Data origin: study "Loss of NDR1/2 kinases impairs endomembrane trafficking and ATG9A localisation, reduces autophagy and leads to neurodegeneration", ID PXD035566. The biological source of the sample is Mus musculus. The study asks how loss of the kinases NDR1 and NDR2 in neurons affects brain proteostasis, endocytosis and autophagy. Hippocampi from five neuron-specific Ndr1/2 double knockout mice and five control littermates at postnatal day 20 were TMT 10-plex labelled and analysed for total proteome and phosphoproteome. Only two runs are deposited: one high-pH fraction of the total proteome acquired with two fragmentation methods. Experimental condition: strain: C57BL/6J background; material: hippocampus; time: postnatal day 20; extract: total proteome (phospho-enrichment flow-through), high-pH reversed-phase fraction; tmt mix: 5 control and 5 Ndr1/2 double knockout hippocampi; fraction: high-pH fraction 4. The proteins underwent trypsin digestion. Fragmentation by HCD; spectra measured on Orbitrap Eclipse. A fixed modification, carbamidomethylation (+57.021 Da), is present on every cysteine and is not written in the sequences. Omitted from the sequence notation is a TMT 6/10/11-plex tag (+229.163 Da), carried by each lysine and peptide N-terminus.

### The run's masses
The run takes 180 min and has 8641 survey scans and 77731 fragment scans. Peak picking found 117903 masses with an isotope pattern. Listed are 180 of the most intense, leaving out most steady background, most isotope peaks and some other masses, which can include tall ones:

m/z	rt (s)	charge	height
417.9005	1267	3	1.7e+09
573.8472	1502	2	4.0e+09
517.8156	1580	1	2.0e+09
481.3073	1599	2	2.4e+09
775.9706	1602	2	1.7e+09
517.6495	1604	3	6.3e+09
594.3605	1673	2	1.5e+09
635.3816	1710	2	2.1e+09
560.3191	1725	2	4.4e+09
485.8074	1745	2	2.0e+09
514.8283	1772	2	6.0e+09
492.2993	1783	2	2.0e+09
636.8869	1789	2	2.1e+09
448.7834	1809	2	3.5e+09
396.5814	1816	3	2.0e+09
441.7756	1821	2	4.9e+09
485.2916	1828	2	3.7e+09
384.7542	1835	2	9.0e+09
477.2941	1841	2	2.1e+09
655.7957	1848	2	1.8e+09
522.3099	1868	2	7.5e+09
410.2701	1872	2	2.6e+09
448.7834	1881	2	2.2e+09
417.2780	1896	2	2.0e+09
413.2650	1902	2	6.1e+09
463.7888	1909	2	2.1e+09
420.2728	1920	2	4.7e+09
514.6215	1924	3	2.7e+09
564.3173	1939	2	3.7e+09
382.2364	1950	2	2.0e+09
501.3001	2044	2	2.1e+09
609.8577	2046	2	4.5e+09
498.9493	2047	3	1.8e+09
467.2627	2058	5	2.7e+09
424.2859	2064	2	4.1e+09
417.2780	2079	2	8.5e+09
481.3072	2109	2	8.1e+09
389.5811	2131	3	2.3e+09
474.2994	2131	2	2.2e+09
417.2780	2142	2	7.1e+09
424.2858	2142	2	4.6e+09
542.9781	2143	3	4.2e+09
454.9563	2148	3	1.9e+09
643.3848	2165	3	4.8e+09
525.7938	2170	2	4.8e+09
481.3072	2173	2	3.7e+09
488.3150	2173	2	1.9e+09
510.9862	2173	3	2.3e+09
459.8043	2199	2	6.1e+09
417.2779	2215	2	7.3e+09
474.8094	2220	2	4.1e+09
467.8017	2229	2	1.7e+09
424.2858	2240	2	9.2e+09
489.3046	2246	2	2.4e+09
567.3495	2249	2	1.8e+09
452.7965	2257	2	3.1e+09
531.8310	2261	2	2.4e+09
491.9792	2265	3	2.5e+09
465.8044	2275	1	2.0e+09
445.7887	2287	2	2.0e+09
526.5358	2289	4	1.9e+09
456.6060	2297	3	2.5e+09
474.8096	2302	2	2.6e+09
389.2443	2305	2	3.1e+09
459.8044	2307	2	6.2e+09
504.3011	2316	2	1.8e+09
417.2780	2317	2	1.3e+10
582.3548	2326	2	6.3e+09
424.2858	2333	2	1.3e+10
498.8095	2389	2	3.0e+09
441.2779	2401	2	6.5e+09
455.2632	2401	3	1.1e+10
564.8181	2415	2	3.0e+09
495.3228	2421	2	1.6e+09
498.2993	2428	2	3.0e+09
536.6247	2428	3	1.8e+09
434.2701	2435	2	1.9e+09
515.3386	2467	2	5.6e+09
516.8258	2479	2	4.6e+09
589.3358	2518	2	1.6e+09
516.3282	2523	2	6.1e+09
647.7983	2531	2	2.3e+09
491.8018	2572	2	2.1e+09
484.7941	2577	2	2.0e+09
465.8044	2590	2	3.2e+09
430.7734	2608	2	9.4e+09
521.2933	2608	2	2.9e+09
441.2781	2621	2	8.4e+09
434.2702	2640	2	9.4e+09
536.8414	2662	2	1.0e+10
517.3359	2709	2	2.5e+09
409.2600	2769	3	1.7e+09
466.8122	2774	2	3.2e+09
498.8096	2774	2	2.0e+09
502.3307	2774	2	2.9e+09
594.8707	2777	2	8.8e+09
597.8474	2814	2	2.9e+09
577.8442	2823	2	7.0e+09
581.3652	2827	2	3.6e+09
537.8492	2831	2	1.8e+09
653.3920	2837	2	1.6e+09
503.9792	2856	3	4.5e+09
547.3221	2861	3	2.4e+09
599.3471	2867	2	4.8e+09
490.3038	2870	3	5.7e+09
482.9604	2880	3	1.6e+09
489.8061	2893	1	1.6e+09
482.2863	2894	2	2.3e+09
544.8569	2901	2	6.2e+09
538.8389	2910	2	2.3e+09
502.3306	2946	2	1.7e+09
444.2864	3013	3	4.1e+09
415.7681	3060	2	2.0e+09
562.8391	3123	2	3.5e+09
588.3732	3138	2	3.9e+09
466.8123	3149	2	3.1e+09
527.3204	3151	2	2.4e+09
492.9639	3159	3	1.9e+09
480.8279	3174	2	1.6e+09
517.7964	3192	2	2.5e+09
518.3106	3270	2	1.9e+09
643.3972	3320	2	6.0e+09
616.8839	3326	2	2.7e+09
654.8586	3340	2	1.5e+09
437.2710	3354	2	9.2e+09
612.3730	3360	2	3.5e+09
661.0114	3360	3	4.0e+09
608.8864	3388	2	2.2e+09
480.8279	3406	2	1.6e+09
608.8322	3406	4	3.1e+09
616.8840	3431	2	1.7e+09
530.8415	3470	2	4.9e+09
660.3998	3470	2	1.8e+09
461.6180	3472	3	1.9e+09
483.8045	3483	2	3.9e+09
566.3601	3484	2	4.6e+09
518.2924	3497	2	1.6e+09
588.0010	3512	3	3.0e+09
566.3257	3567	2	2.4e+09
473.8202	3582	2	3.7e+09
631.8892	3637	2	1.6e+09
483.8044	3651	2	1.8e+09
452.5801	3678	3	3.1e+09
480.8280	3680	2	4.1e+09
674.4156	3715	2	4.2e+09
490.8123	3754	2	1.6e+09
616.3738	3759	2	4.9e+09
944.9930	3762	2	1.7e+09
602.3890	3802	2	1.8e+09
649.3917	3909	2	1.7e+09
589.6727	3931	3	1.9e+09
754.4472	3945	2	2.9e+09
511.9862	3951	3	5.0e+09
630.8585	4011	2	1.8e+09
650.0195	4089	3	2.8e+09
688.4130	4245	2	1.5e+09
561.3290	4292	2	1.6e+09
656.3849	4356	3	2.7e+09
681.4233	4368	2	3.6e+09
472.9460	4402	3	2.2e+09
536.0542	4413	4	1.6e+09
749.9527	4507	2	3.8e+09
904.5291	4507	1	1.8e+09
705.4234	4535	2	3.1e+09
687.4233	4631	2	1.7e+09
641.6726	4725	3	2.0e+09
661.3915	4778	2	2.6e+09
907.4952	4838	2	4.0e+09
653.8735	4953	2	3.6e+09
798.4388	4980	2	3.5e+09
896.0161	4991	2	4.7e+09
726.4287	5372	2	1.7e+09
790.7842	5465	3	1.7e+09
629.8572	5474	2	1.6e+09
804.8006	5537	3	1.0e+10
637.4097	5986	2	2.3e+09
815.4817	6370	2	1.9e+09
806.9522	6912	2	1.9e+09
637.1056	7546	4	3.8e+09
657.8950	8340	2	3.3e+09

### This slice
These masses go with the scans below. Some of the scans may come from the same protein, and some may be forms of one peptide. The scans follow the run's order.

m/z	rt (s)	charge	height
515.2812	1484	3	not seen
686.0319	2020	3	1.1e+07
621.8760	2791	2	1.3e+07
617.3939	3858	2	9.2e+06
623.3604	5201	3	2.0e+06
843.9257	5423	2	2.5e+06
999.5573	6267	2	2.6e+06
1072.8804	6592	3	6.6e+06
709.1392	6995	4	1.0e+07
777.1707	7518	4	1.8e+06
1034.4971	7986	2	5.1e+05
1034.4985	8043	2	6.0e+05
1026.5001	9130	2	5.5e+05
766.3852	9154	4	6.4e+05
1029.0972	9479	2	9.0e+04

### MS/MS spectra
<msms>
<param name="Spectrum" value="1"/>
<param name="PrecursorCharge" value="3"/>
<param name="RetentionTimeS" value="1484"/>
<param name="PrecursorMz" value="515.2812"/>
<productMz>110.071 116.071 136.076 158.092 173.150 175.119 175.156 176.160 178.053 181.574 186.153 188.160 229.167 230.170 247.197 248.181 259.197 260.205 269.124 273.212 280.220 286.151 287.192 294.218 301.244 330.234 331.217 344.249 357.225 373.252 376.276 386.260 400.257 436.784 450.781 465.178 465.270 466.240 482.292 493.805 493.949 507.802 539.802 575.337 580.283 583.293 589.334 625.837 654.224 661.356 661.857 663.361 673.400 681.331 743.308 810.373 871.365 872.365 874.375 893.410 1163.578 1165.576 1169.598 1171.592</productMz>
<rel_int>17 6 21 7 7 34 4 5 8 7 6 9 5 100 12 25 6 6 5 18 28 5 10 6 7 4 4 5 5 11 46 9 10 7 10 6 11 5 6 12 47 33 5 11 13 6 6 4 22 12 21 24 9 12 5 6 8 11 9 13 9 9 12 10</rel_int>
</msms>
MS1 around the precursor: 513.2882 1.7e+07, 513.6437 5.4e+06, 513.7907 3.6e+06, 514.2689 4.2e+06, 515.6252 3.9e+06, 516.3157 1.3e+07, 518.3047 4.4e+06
Peptide: KM(ox)ETNYQR
Match probability: 0.90
Could also be: none
Labelled peaks: 136.076 = immonium Y; 158.092 = y1-17; 175.119 = y1; 230.170 = whole tag; 286.151 = y2-17; 294.218 = b1^2+; 466.240 = y3; 493.949 = prec-64^3+; 539.802 = b5^2+; 580.283 = y4; 681.331 = y5; 810.373 = y6; 893.410 = y7-64

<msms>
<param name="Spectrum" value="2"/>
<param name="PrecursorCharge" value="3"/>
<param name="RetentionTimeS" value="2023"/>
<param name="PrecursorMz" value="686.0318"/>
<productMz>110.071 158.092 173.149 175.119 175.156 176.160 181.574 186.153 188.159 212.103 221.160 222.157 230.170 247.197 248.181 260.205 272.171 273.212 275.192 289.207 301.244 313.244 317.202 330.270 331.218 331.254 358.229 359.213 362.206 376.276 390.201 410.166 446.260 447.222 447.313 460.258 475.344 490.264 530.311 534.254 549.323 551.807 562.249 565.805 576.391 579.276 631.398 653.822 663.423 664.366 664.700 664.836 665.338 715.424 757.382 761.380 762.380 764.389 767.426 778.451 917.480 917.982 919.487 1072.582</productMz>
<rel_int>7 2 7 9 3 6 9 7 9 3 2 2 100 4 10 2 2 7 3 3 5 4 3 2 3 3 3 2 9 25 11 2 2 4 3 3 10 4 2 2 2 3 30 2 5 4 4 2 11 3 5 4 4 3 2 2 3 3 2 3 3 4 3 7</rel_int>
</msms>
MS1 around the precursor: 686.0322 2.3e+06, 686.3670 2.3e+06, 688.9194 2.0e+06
Peptide: CGDKPNM(ox)DSTVK via the M+1 peak
Match probability: 0.99
Could also be: none
Labelled peaks: 230.170 = whole tag; 362.206 = a1; 376.276 = y1; 390.201 = b1; 447.222 = b2; 460.258 = b4^2+; 475.344 = y2; 530.311 = GDK internal; 534.254 = a3; 562.249 = b3; 565.805 = b6^2+; 576.391 = y3; 663.423 = y4; 664.366 = prec-64^3+; 664.700 = prec-64^3+ isotope; 778.451 = y5; 1072.582 = y8-64

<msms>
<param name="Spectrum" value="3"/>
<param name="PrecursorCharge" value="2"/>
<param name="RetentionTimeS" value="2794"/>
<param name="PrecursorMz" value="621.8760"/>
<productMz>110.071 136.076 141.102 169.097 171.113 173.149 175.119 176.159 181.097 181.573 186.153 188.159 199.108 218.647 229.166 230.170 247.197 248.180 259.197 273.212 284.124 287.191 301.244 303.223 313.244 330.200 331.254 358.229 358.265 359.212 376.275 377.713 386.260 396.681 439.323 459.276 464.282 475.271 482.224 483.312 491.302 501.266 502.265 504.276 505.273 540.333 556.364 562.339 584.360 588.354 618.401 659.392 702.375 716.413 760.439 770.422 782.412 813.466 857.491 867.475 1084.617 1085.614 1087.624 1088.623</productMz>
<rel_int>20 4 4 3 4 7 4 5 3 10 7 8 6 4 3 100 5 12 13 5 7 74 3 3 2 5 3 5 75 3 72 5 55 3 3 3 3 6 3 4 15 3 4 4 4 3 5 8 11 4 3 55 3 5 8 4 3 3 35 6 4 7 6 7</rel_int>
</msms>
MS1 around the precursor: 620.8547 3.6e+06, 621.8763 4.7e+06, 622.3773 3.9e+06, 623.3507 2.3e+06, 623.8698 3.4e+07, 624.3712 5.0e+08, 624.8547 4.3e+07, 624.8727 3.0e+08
Peptide: GVPTPADK
Match probability: 0.99
Could also be: none
Labelled peaks: 141.102 = PA-28 internal; 169.097 = PA internal; 171.113 = PT-28 internal; 181.097 = PT-18 internal; 199.108 = PT internal; 230.170 = whole tag; 259.197 = a1; 284.124 = PAD internal; 287.191 = b1; 330.200 = y4^2+; 358.265 = a2; 376.275 = y1; 386.260 = b2; 482.224 = PTPAD internal; 483.312 = b3; 491.302 = y2; 556.364 = a4; 562.339 = y3; 584.360 = b4; 659.392 = y4; 760.439 = y5; 857.491 = y6; 867.475 = b7

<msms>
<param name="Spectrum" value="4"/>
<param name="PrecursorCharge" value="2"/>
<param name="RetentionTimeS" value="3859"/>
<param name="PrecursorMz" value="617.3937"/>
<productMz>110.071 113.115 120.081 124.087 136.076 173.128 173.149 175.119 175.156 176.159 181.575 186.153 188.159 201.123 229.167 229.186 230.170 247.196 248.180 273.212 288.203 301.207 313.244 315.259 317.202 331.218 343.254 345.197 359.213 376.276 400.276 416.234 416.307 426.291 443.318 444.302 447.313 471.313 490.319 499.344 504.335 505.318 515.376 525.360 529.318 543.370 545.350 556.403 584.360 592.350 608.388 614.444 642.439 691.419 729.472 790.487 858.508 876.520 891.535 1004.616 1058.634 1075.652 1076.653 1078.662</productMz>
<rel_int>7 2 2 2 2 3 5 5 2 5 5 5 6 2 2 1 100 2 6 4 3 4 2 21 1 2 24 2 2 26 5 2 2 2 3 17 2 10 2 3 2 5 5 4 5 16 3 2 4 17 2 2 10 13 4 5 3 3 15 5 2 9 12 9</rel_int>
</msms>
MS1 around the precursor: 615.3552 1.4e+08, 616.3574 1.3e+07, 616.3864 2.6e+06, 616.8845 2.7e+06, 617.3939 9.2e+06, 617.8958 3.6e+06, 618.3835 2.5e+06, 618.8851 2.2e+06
Peptide: ITVVSEK
Match probability: 0.99
Could also be: none
Labelled peaks: 173.128 = TV-28 internal; 201.123 = TV internal; 230.170 = whole tag; 315.259 = a1; 343.254 = b1; 376.276 = y1; 416.307 = a2; 426.291 = b2-18; 444.302 = b2; 505.318 = y2; 515.376 = a3; 525.360 = b3-18; 543.370 = b3; 592.350 = y3; 608.388 = prec-18^2+; 614.444 = a4; 642.439 = b4; 691.419 = y4; 729.472 = b5; 790.487 = y5; 858.508 = b6; 891.535 = y6

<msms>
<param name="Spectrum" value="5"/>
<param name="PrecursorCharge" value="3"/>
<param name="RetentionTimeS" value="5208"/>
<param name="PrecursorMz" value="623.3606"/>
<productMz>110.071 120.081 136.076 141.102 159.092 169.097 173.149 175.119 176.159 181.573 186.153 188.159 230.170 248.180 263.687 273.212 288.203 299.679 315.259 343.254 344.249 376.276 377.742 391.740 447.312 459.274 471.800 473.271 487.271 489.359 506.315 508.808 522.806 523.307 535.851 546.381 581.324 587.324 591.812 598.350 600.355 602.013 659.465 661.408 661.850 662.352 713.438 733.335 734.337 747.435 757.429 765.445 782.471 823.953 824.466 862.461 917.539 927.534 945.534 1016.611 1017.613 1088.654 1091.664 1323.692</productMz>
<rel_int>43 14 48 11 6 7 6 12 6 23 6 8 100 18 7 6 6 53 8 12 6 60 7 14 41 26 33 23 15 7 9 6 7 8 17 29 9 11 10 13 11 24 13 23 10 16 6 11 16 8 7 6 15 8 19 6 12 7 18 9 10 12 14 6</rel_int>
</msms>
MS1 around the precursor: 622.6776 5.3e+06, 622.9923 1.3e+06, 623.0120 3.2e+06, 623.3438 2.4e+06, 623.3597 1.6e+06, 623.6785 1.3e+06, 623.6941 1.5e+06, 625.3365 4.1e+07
Peptide: RPDIAYVYDVAK
Match probability: 0.99
Could also be: none
Labelled peaks: 136.076 = immonium Y; 230.170 = whole tag; 299.679 = b3^2+; 376.276 = y1; 391.740 = b5^2+; 447.312 = y2; 473.271 = b6^2+; 522.806 = b7^2+; 523.307 = b7^2+ isotope; 546.381 = y3; 581.324 = b3-17; 598.350 = b3; 661.408 = y4; 661.850 = b9^2+; 765.445 = b5-17; 782.471 = b5; 824.466 = y5; 917.539 = a6; 945.534 = b6

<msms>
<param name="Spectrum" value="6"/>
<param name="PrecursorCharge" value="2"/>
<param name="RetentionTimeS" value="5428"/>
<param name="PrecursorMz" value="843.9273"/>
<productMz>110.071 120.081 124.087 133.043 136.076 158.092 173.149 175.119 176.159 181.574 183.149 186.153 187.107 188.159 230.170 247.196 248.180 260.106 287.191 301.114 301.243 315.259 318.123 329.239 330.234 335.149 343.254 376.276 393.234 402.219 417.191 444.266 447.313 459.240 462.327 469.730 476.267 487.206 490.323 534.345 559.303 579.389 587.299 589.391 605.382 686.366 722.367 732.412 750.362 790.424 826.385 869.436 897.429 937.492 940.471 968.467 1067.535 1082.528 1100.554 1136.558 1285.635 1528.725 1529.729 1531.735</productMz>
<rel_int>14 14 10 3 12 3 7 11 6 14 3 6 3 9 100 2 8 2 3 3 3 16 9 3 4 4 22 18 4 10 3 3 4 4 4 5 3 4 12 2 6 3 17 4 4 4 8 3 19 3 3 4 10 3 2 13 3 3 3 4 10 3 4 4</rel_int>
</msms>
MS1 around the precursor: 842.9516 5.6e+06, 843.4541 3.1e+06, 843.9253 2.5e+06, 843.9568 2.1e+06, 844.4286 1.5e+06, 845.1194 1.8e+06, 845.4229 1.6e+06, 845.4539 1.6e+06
Peptide: GDGQYFAVSVVCR
Match probability: 0.99
Could also be: none
Labelled peaks: 120.081 = immonium F; 133.043 = immonium C(cam); 136.076 = immonium Y; 158.092 = y1-17; 175.119 = y1; 230.170 = whole tag; 287.191 = b1; 301.114 = DGQ internal; 318.123 = y2-17; 335.149 = y2; 402.219 = b2; 417.191 = y3-17; 459.240 = b3; 559.303 = a4; 587.299 = b4; 722.367 = a5; 750.362 = b5; 790.424 = y7; 869.436 = a6; 897.429 = b6; 937.492 = y8; 940.471 = a7; 968.467 = b7; 1067.535 = b8; 1100.554 = y9; 1136.558 = b9-18; 1285.635 = y11

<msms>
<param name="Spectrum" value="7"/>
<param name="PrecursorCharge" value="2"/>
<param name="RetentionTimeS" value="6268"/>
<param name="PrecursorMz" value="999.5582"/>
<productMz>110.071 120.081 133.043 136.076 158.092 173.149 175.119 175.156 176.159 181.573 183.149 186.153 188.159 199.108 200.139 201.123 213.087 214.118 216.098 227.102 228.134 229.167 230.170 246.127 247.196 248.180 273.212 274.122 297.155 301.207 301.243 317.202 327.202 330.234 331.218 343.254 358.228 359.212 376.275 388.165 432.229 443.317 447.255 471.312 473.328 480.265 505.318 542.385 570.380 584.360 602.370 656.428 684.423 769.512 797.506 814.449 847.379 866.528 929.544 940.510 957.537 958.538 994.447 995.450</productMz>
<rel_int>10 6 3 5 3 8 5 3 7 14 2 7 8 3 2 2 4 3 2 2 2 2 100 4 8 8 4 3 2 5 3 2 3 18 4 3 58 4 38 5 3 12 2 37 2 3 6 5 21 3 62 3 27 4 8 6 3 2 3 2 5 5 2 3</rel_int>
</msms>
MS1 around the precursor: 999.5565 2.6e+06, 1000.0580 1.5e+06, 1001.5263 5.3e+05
Peptide: QLVNICINPDPEK
Match probability: 0.99
Could also be: none
Labelled peaks: 133.043 = immonium C(cam); 199.108 = PE-28 internal; 200.139 = NI-28 internal; 213.087 = PD internal; 214.118 = VN internal; 227.102 = PE internal; 228.134 = NI internal; 230.170 = whole tag; 246.127 = IC-28 internal; 274.122 = IC internal; 327.202 = LVN internal; 330.234 = a1; 358.228 = b1; 376.275 = y1; 388.165 = NIC internal; 443.317 = a2; 471.312 = b2; 505.318 = y2; 542.385 = a3; 570.380 = b3; 584.360 = y3-18; 602.370 = y3; 656.428 = a4; 684.423 = b4; 769.512 = a5; 797.506 = b5; 814.449 = y5; 929.544 = a6; 940.510 = b6-17; 957.537 = b6; 958.538 = b6 isotope

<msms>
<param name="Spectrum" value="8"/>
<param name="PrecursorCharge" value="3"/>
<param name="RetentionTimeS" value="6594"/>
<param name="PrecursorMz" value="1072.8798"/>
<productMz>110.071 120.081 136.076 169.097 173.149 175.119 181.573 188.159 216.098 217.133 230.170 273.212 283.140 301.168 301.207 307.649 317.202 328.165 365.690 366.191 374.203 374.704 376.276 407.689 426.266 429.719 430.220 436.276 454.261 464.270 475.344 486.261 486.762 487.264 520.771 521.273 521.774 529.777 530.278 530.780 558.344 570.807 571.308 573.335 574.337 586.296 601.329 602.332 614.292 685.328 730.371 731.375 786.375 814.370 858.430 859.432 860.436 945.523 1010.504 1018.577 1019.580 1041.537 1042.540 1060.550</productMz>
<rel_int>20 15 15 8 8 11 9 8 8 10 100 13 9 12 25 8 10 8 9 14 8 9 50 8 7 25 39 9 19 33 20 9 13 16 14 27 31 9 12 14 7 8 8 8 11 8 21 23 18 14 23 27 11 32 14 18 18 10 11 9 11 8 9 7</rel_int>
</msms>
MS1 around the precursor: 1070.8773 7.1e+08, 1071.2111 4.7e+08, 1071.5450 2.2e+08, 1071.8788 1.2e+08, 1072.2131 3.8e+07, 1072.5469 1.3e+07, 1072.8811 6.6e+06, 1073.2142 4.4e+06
Peptide: not identified

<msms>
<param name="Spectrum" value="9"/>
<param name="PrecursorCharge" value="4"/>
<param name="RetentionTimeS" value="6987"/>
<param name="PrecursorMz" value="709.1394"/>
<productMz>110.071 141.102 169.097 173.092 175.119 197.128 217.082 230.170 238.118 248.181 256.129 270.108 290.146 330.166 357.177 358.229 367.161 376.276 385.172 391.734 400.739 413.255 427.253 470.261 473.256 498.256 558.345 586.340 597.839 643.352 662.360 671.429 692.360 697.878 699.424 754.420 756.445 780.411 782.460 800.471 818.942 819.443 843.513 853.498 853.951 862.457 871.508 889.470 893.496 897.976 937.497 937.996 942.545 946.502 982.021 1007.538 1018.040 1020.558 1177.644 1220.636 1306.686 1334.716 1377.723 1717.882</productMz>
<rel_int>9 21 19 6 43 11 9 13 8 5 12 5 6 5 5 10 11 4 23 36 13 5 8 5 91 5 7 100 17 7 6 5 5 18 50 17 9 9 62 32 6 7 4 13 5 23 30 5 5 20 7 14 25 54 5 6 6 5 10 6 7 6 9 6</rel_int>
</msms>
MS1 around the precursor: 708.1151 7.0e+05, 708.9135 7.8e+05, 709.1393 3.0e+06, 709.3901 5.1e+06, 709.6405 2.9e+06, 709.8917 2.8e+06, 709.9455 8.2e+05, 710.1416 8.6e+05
Peptide: QDLLTAAPASEIAEGLNLHTIRDR
Match probability: 0.99
Could also be: none
Labelled peaks: 110.071 = immonium H; 141.102 = AP-28 internal; 169.097 = AP internal; 173.092 = TA internal; 175.119 = y1; 217.082 = SE internal; 230.170 = whole tag; 238.118 = PAS-18 internal; 256.129 = PAS internal; 290.146 = y2; 330.166 = SEI internal; 358.229 = b1; 385.172 = PASE internal; 473.256 = b2; 498.256 = PASEI internal; 558.345 = a3; 586.340 = b3; 597.839 = y10^2+; 643.352 = y5-17; 662.360 = y11^2+; 671.429 = a4; 697.878 = y12^2+; 699.424 = b4; 754.420 = y13^2+; 780.411 = y6-17; 782.460 = b5-18; 800.471 = b5; 818.942 = y14^2+; 819.443 = y14^2+ isotope; 843.513 = a6; 853.498 = b6-18; 853.951 = y15-17^2+; 862.457 = y15^2+; 871.508 = b6; 889.470 = y16-17^2+; 893.496 = y7-17; 897.976 = y16^2+; 937.497 = y17-18^2+; 937.996 = y17-17^2+; 942.545 = b7; 946.502 = y17^2+; 982.021 = y18^2+; 1007.538 = y8-17; 1177.644 = y10-17; 1306.686 = y11-17; 1377.723 = y12-17

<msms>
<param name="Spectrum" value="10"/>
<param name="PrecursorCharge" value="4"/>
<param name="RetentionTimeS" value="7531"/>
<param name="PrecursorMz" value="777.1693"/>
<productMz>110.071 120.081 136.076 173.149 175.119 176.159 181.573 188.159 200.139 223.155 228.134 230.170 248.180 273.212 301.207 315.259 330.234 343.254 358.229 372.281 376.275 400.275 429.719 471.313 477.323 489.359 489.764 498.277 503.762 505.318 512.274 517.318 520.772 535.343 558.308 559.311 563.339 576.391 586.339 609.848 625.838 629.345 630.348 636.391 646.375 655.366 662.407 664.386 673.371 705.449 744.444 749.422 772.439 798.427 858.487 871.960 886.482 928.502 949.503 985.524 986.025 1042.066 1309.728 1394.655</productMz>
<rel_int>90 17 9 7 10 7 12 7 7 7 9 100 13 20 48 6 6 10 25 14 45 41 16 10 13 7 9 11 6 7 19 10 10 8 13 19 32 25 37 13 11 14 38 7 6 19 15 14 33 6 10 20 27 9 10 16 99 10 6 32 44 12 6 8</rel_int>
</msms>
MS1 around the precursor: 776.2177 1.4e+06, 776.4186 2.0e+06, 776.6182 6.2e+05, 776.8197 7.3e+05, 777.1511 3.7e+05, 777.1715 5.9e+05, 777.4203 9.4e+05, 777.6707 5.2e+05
Peptide: QIDSVNHINLFFTELREEDVTK
Match probability: 0.99
Could also be: none
Labelled peaks: 110.071 = immonium H; 120.081 = immonium F; 200.139 = IN-28 internal; 228.134 = IN internal; 230.170 = whole tag; 330.234 = a1; 358.229 = b1; 376.275 = y1; 471.313 = b2; 477.323 = y2; 503.762 = b7-17^2+; 512.274 = b7^2+; 576.391 = y3; 586.339 = b3; 609.848 = y8^2+; 625.838 = b9^2+; 655.366 = b4-18; 673.371 = b4; 744.444 = a5; 772.439 = b5; 798.427 = y11^2+; 858.487 = a6; 871.960 = y12^2+; 886.482 = b6; 928.502 = y13^2+; 949.503 = y6; 985.524 = y14^2+; 986.025 = y14^2+ isotope; 1042.066 = y15^2+

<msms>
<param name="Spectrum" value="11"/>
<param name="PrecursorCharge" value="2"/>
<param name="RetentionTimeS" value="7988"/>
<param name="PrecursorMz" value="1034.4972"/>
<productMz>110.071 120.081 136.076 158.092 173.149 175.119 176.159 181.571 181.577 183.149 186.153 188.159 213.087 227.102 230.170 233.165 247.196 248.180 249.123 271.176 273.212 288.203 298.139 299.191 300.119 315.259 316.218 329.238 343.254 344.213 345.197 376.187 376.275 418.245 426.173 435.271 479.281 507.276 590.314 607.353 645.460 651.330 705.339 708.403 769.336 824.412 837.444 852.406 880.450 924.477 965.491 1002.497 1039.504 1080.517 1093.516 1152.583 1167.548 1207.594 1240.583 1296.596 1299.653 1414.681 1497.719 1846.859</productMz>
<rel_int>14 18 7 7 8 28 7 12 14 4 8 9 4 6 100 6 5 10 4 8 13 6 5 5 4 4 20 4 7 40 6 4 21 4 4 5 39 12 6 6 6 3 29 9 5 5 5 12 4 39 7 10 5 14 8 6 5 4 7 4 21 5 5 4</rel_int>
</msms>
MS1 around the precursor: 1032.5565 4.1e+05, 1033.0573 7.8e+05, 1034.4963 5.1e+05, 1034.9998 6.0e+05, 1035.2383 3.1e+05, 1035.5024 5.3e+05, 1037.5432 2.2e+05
Peptide: NYM(ox)DFLDSETATFIR
Match probability: 0.99
Could also be: none
Labelled peaks: 120.081 = immonium F; 136.076 = immonium Y; 158.092 = y1-17; 175.119 = y1; 230.170 = whole tag; 249.123 = TF internal; 271.176 = y2-17; 288.203 = y2; 316.218 = a1; 344.213 = b1; 376.187 = DFL internal; 418.245 = y3-17; 435.271 = y3; 479.281 = a2; 507.276 = b2; 590.314 = b3-64; 607.353 = y5; 705.339 = b4-64; 708.403 = y6; 769.336 = b4; 837.444 = y7; 852.406 = b5-64; 924.477 = y8; 965.491 = b6-64; 1002.497 = prec-64^2+; 1039.504 = y9; 1080.517 = b7-64; 1152.583 = y10; 1167.548 = b8-64; 1296.596 = b9-64; 1299.653 = y11; 1414.681 = y12; 1497.719 = y13-64

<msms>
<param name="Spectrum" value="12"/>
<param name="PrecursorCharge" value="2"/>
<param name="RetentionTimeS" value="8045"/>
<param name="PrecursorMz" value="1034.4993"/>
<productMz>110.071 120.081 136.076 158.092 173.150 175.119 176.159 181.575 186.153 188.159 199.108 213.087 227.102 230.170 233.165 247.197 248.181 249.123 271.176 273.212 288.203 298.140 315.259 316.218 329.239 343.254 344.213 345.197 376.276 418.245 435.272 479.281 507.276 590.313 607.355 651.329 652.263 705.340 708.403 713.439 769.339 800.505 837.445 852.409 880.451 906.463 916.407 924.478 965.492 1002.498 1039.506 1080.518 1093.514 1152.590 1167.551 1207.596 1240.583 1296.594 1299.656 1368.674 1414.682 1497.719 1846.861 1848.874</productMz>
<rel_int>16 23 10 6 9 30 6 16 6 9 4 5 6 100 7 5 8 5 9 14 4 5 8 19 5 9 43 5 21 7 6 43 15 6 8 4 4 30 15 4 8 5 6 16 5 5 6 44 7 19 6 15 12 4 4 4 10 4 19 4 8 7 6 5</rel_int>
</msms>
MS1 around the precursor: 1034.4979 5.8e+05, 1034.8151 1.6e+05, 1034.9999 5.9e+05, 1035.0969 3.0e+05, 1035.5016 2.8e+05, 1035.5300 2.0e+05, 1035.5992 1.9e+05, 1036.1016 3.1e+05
Same precursor as scan 11. Shared peaks include that scan's y5, y6, y7, y8, y9, y10, y11 and y12.
Peptide: NYM(ox)DFLDSETATFIR
Match probability: 0.99
Could also be: none
Labelled peaks: 120.081 = immonium F; 136.076 = immonium Y; 158.092 = y1-17; 175.119 = y1; 230.170 = whole tag; 249.123 = TF internal; 271.176 = y2-17; 288.203 = y2; 316.218 = a1; 344.213 = b1; 418.245 = y3-17; 435.272 = y3; 479.281 = a2; 507.276 = b2; 590.313 = b3-64; 607.355 = y5; 705.340 = b4-64; 708.403 = y6; 769.339 = b4; 837.445 = y7; 852.409 = b5-64; 906.463 = y8-18; 916.407 = b5; 924.478 = y8; 965.492 = b6-64; 1002.498 = prec-64^2+; 1039.506 = y9; 1080.518 = b7-64; 1152.590 = y10; 1167.551 = b8-64; 1296.594 = b9-64; 1299.656 = y11; 1414.682 = y12; 1497.719 = y13-64

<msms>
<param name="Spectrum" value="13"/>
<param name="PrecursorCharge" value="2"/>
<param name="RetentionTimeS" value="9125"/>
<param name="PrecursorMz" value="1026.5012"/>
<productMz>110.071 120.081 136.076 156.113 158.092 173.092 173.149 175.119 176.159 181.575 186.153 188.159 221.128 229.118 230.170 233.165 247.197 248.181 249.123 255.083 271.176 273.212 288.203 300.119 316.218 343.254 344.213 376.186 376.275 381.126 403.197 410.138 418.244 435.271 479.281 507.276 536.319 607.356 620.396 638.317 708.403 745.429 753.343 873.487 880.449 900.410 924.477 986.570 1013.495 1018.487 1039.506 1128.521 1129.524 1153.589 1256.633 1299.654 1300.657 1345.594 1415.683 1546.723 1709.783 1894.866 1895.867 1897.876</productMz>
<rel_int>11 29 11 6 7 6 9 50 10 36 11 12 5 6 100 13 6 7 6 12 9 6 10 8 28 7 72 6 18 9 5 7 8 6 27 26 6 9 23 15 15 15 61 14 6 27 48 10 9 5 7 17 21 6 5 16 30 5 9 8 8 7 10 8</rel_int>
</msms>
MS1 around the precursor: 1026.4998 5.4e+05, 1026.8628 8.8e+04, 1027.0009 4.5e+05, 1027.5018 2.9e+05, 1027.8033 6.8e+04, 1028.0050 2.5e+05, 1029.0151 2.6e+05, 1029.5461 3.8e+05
Compared with scan 11, this peptide measures about 15.99 Da lighter. The peaks in common include that scan's y1, y2, y3, y5, y6, y8, y9 and y11. Shifted by that mass: scan 11's b4 to 753.343.
Peptide: NYMDFLDSETATFIR
Match probability: 0.99
Could also be: none
Labelled peaks: 120.081 = immonium F; 136.076 = immonium Y; 158.092 = y1-17; 173.092 = TA internal; 175.119 = y1; 221.128 = TF-28 internal; 229.118 = LD internal; 230.170 = whole tag; 249.123 = TF internal; 271.176 = y2-17; 288.203 = y2; 316.218 = a1; 344.213 = b1; 376.186 = DFL internal; 410.138 = YMD internal; 418.244 = y3-17; 435.271 = y3; 479.281 = a2; 507.276 = b2; 536.319 = y4; 607.356 = y5; 638.317 = b3; 708.403 = y6; 753.343 = b4; 900.410 = b5; 924.477 = y8; 1013.495 = b6; 1039.506 = y9; 1128.521 = b7; 1129.524 = b7 isotope; 1299.654 = y11

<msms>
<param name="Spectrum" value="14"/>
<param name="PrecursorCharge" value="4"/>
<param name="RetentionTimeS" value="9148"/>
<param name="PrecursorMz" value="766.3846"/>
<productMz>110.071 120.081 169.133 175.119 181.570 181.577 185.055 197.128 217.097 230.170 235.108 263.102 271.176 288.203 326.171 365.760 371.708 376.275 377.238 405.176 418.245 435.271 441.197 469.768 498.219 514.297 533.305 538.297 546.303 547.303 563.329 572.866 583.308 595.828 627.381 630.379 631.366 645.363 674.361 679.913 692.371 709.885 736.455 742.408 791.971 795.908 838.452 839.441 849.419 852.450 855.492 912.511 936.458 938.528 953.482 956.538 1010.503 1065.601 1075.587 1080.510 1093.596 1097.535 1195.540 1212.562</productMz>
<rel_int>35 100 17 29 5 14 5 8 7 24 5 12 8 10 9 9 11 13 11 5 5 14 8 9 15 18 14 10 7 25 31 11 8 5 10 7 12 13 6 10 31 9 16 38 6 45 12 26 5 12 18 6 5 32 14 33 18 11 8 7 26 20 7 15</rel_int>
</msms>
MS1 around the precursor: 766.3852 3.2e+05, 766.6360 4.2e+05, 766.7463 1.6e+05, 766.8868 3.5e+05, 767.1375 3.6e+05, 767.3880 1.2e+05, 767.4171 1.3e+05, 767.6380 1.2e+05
Peptide: FHLDLTHPVEDGIFDSGNFEQFLR
Match probability: 0.99
Could also be: none
Labelled peaks: 110.071 = immonium H; 120.081 = immonium F; 169.133 = PV-28 internal; 175.119 = y1; 197.128 = PV internal; 230.170 = whole tag; 235.108 = FD-28 internal; 263.102 = FD internal; 271.176 = y2-17; 288.203 = y2; 326.171 = PVE internal; 371.708 = b4^2+; 377.238 = b1; 405.176 = FEQ internal; 418.245 = y3-17; 435.271 = y3; 441.197 = PVED internal; 469.768 = b6-18^2+; 498.219 = PVEDG internal; 514.297 = b2; 538.297 = b7-18^2+; 546.303 = y4-17; 547.303 = b7^2+; 563.329 = y4; 595.828 = b8^2+; 627.381 = b3; 645.363 = b9^2+; 674.361 = y5-18; 692.371 = y5; 709.885 = b10^2+; 742.408 = b4; 795.908 = b12^2+; 839.441 = y6; 852.450 = b13^2+; 855.492 = b5; 936.458 = y7-17; 938.528 = b6-18; 953.482 = y7; 956.538 = b6; 1010.503 = y8; 1065.601 = a7; 1075.587 = b7-18; 1080.510 = y9-17; 1093.596 = b7; 1097.535 = y9; 1195.540 = y10-17; 1212.562 = y10

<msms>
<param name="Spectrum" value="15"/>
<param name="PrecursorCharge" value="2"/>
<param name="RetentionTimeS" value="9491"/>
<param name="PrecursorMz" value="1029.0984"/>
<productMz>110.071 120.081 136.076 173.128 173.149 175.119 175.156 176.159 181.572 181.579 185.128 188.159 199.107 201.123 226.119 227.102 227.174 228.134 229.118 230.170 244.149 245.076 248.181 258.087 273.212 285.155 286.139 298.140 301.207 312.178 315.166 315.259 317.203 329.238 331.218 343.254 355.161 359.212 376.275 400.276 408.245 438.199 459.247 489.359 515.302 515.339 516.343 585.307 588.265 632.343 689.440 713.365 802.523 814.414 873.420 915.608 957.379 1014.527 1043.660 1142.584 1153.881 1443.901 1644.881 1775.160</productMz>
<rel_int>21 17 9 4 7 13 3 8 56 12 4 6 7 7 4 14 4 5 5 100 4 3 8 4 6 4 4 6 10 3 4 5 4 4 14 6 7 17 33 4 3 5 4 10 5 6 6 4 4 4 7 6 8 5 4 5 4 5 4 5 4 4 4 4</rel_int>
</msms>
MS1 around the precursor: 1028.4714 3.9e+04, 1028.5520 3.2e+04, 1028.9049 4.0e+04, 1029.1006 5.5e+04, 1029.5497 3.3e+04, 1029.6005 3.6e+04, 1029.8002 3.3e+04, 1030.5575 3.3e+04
Peptide: EPEQTVTQILAELK
Match probability: 0.99
Could also be: none
Labelled peaks: 230.170 = whole tag; 331.218 = a1; 355.161 = PEQ internal; 359.212 = b1; 376.275 = y1; 489.359 = y2; 585.307 = b3; 689.440 = y4; 713.365 = b4; 802.523 = y5; 814.414 = b5; 915.608 = y6; 1014.527 = b7; 1043.660 = y7; 1142.584 = b8

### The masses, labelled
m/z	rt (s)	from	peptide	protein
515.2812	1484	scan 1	KM(ox)ETNYQR	Elp1
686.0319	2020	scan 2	CGDKPNM(ox)DSTVK via the M+1 peak	Elp1
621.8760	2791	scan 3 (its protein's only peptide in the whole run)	GVPTPADK	Slc6a4 (rests on one peptide)
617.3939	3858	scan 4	ITVVSEK	Rpl22l1
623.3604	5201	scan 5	RPDIAYVYDVAK	Nek7
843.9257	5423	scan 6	GDGQYFAVSVVCR	Elp1
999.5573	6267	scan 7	QLVNICINPDPEK	Nek7
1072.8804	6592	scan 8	unknown	-
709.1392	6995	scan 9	QDLLTAAPASEIAEGLNLHTIRDR	Arl3
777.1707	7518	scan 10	QIDSVNHINLFFTELREEDVTK	Elp1
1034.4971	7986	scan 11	NYM(ox)DFLDSETATFIR	Elp1
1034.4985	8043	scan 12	NYM(ox)DFLDSETATFIR	Elp1
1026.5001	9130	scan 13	NYMDFLDSETATFIR	Elp1
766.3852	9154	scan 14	FHLDLTHPVEDGIFDSGNFEQFLR	Rpl22l1
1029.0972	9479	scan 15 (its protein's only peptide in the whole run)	EPEQTVTQILAELK	Ccdc186 (rests on one peptide)

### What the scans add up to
- Scans 1, 2, 6, 10, 11, 12 and 13: 5 peptides of Elongator complex protein 1 (Elp1, Q7TT37). These scans cover residues 202-214, 451-462, 774-795, 927-934 and 1120-1134 of its 1333 residues.
- Scans 4 and 14: 2 peptides of Ribosomal protein eL22-like 1 (Rpl22l1, Q9D7S7). These scans cover residues 16-39 and 64-70 of its 122 residues.
- Scans 5 and 7: 2 peptides of Serine/threonine-protein kinase Nek7 (Nek7, Q9ES74). These scans cover residues 269-293 of its 302 residues.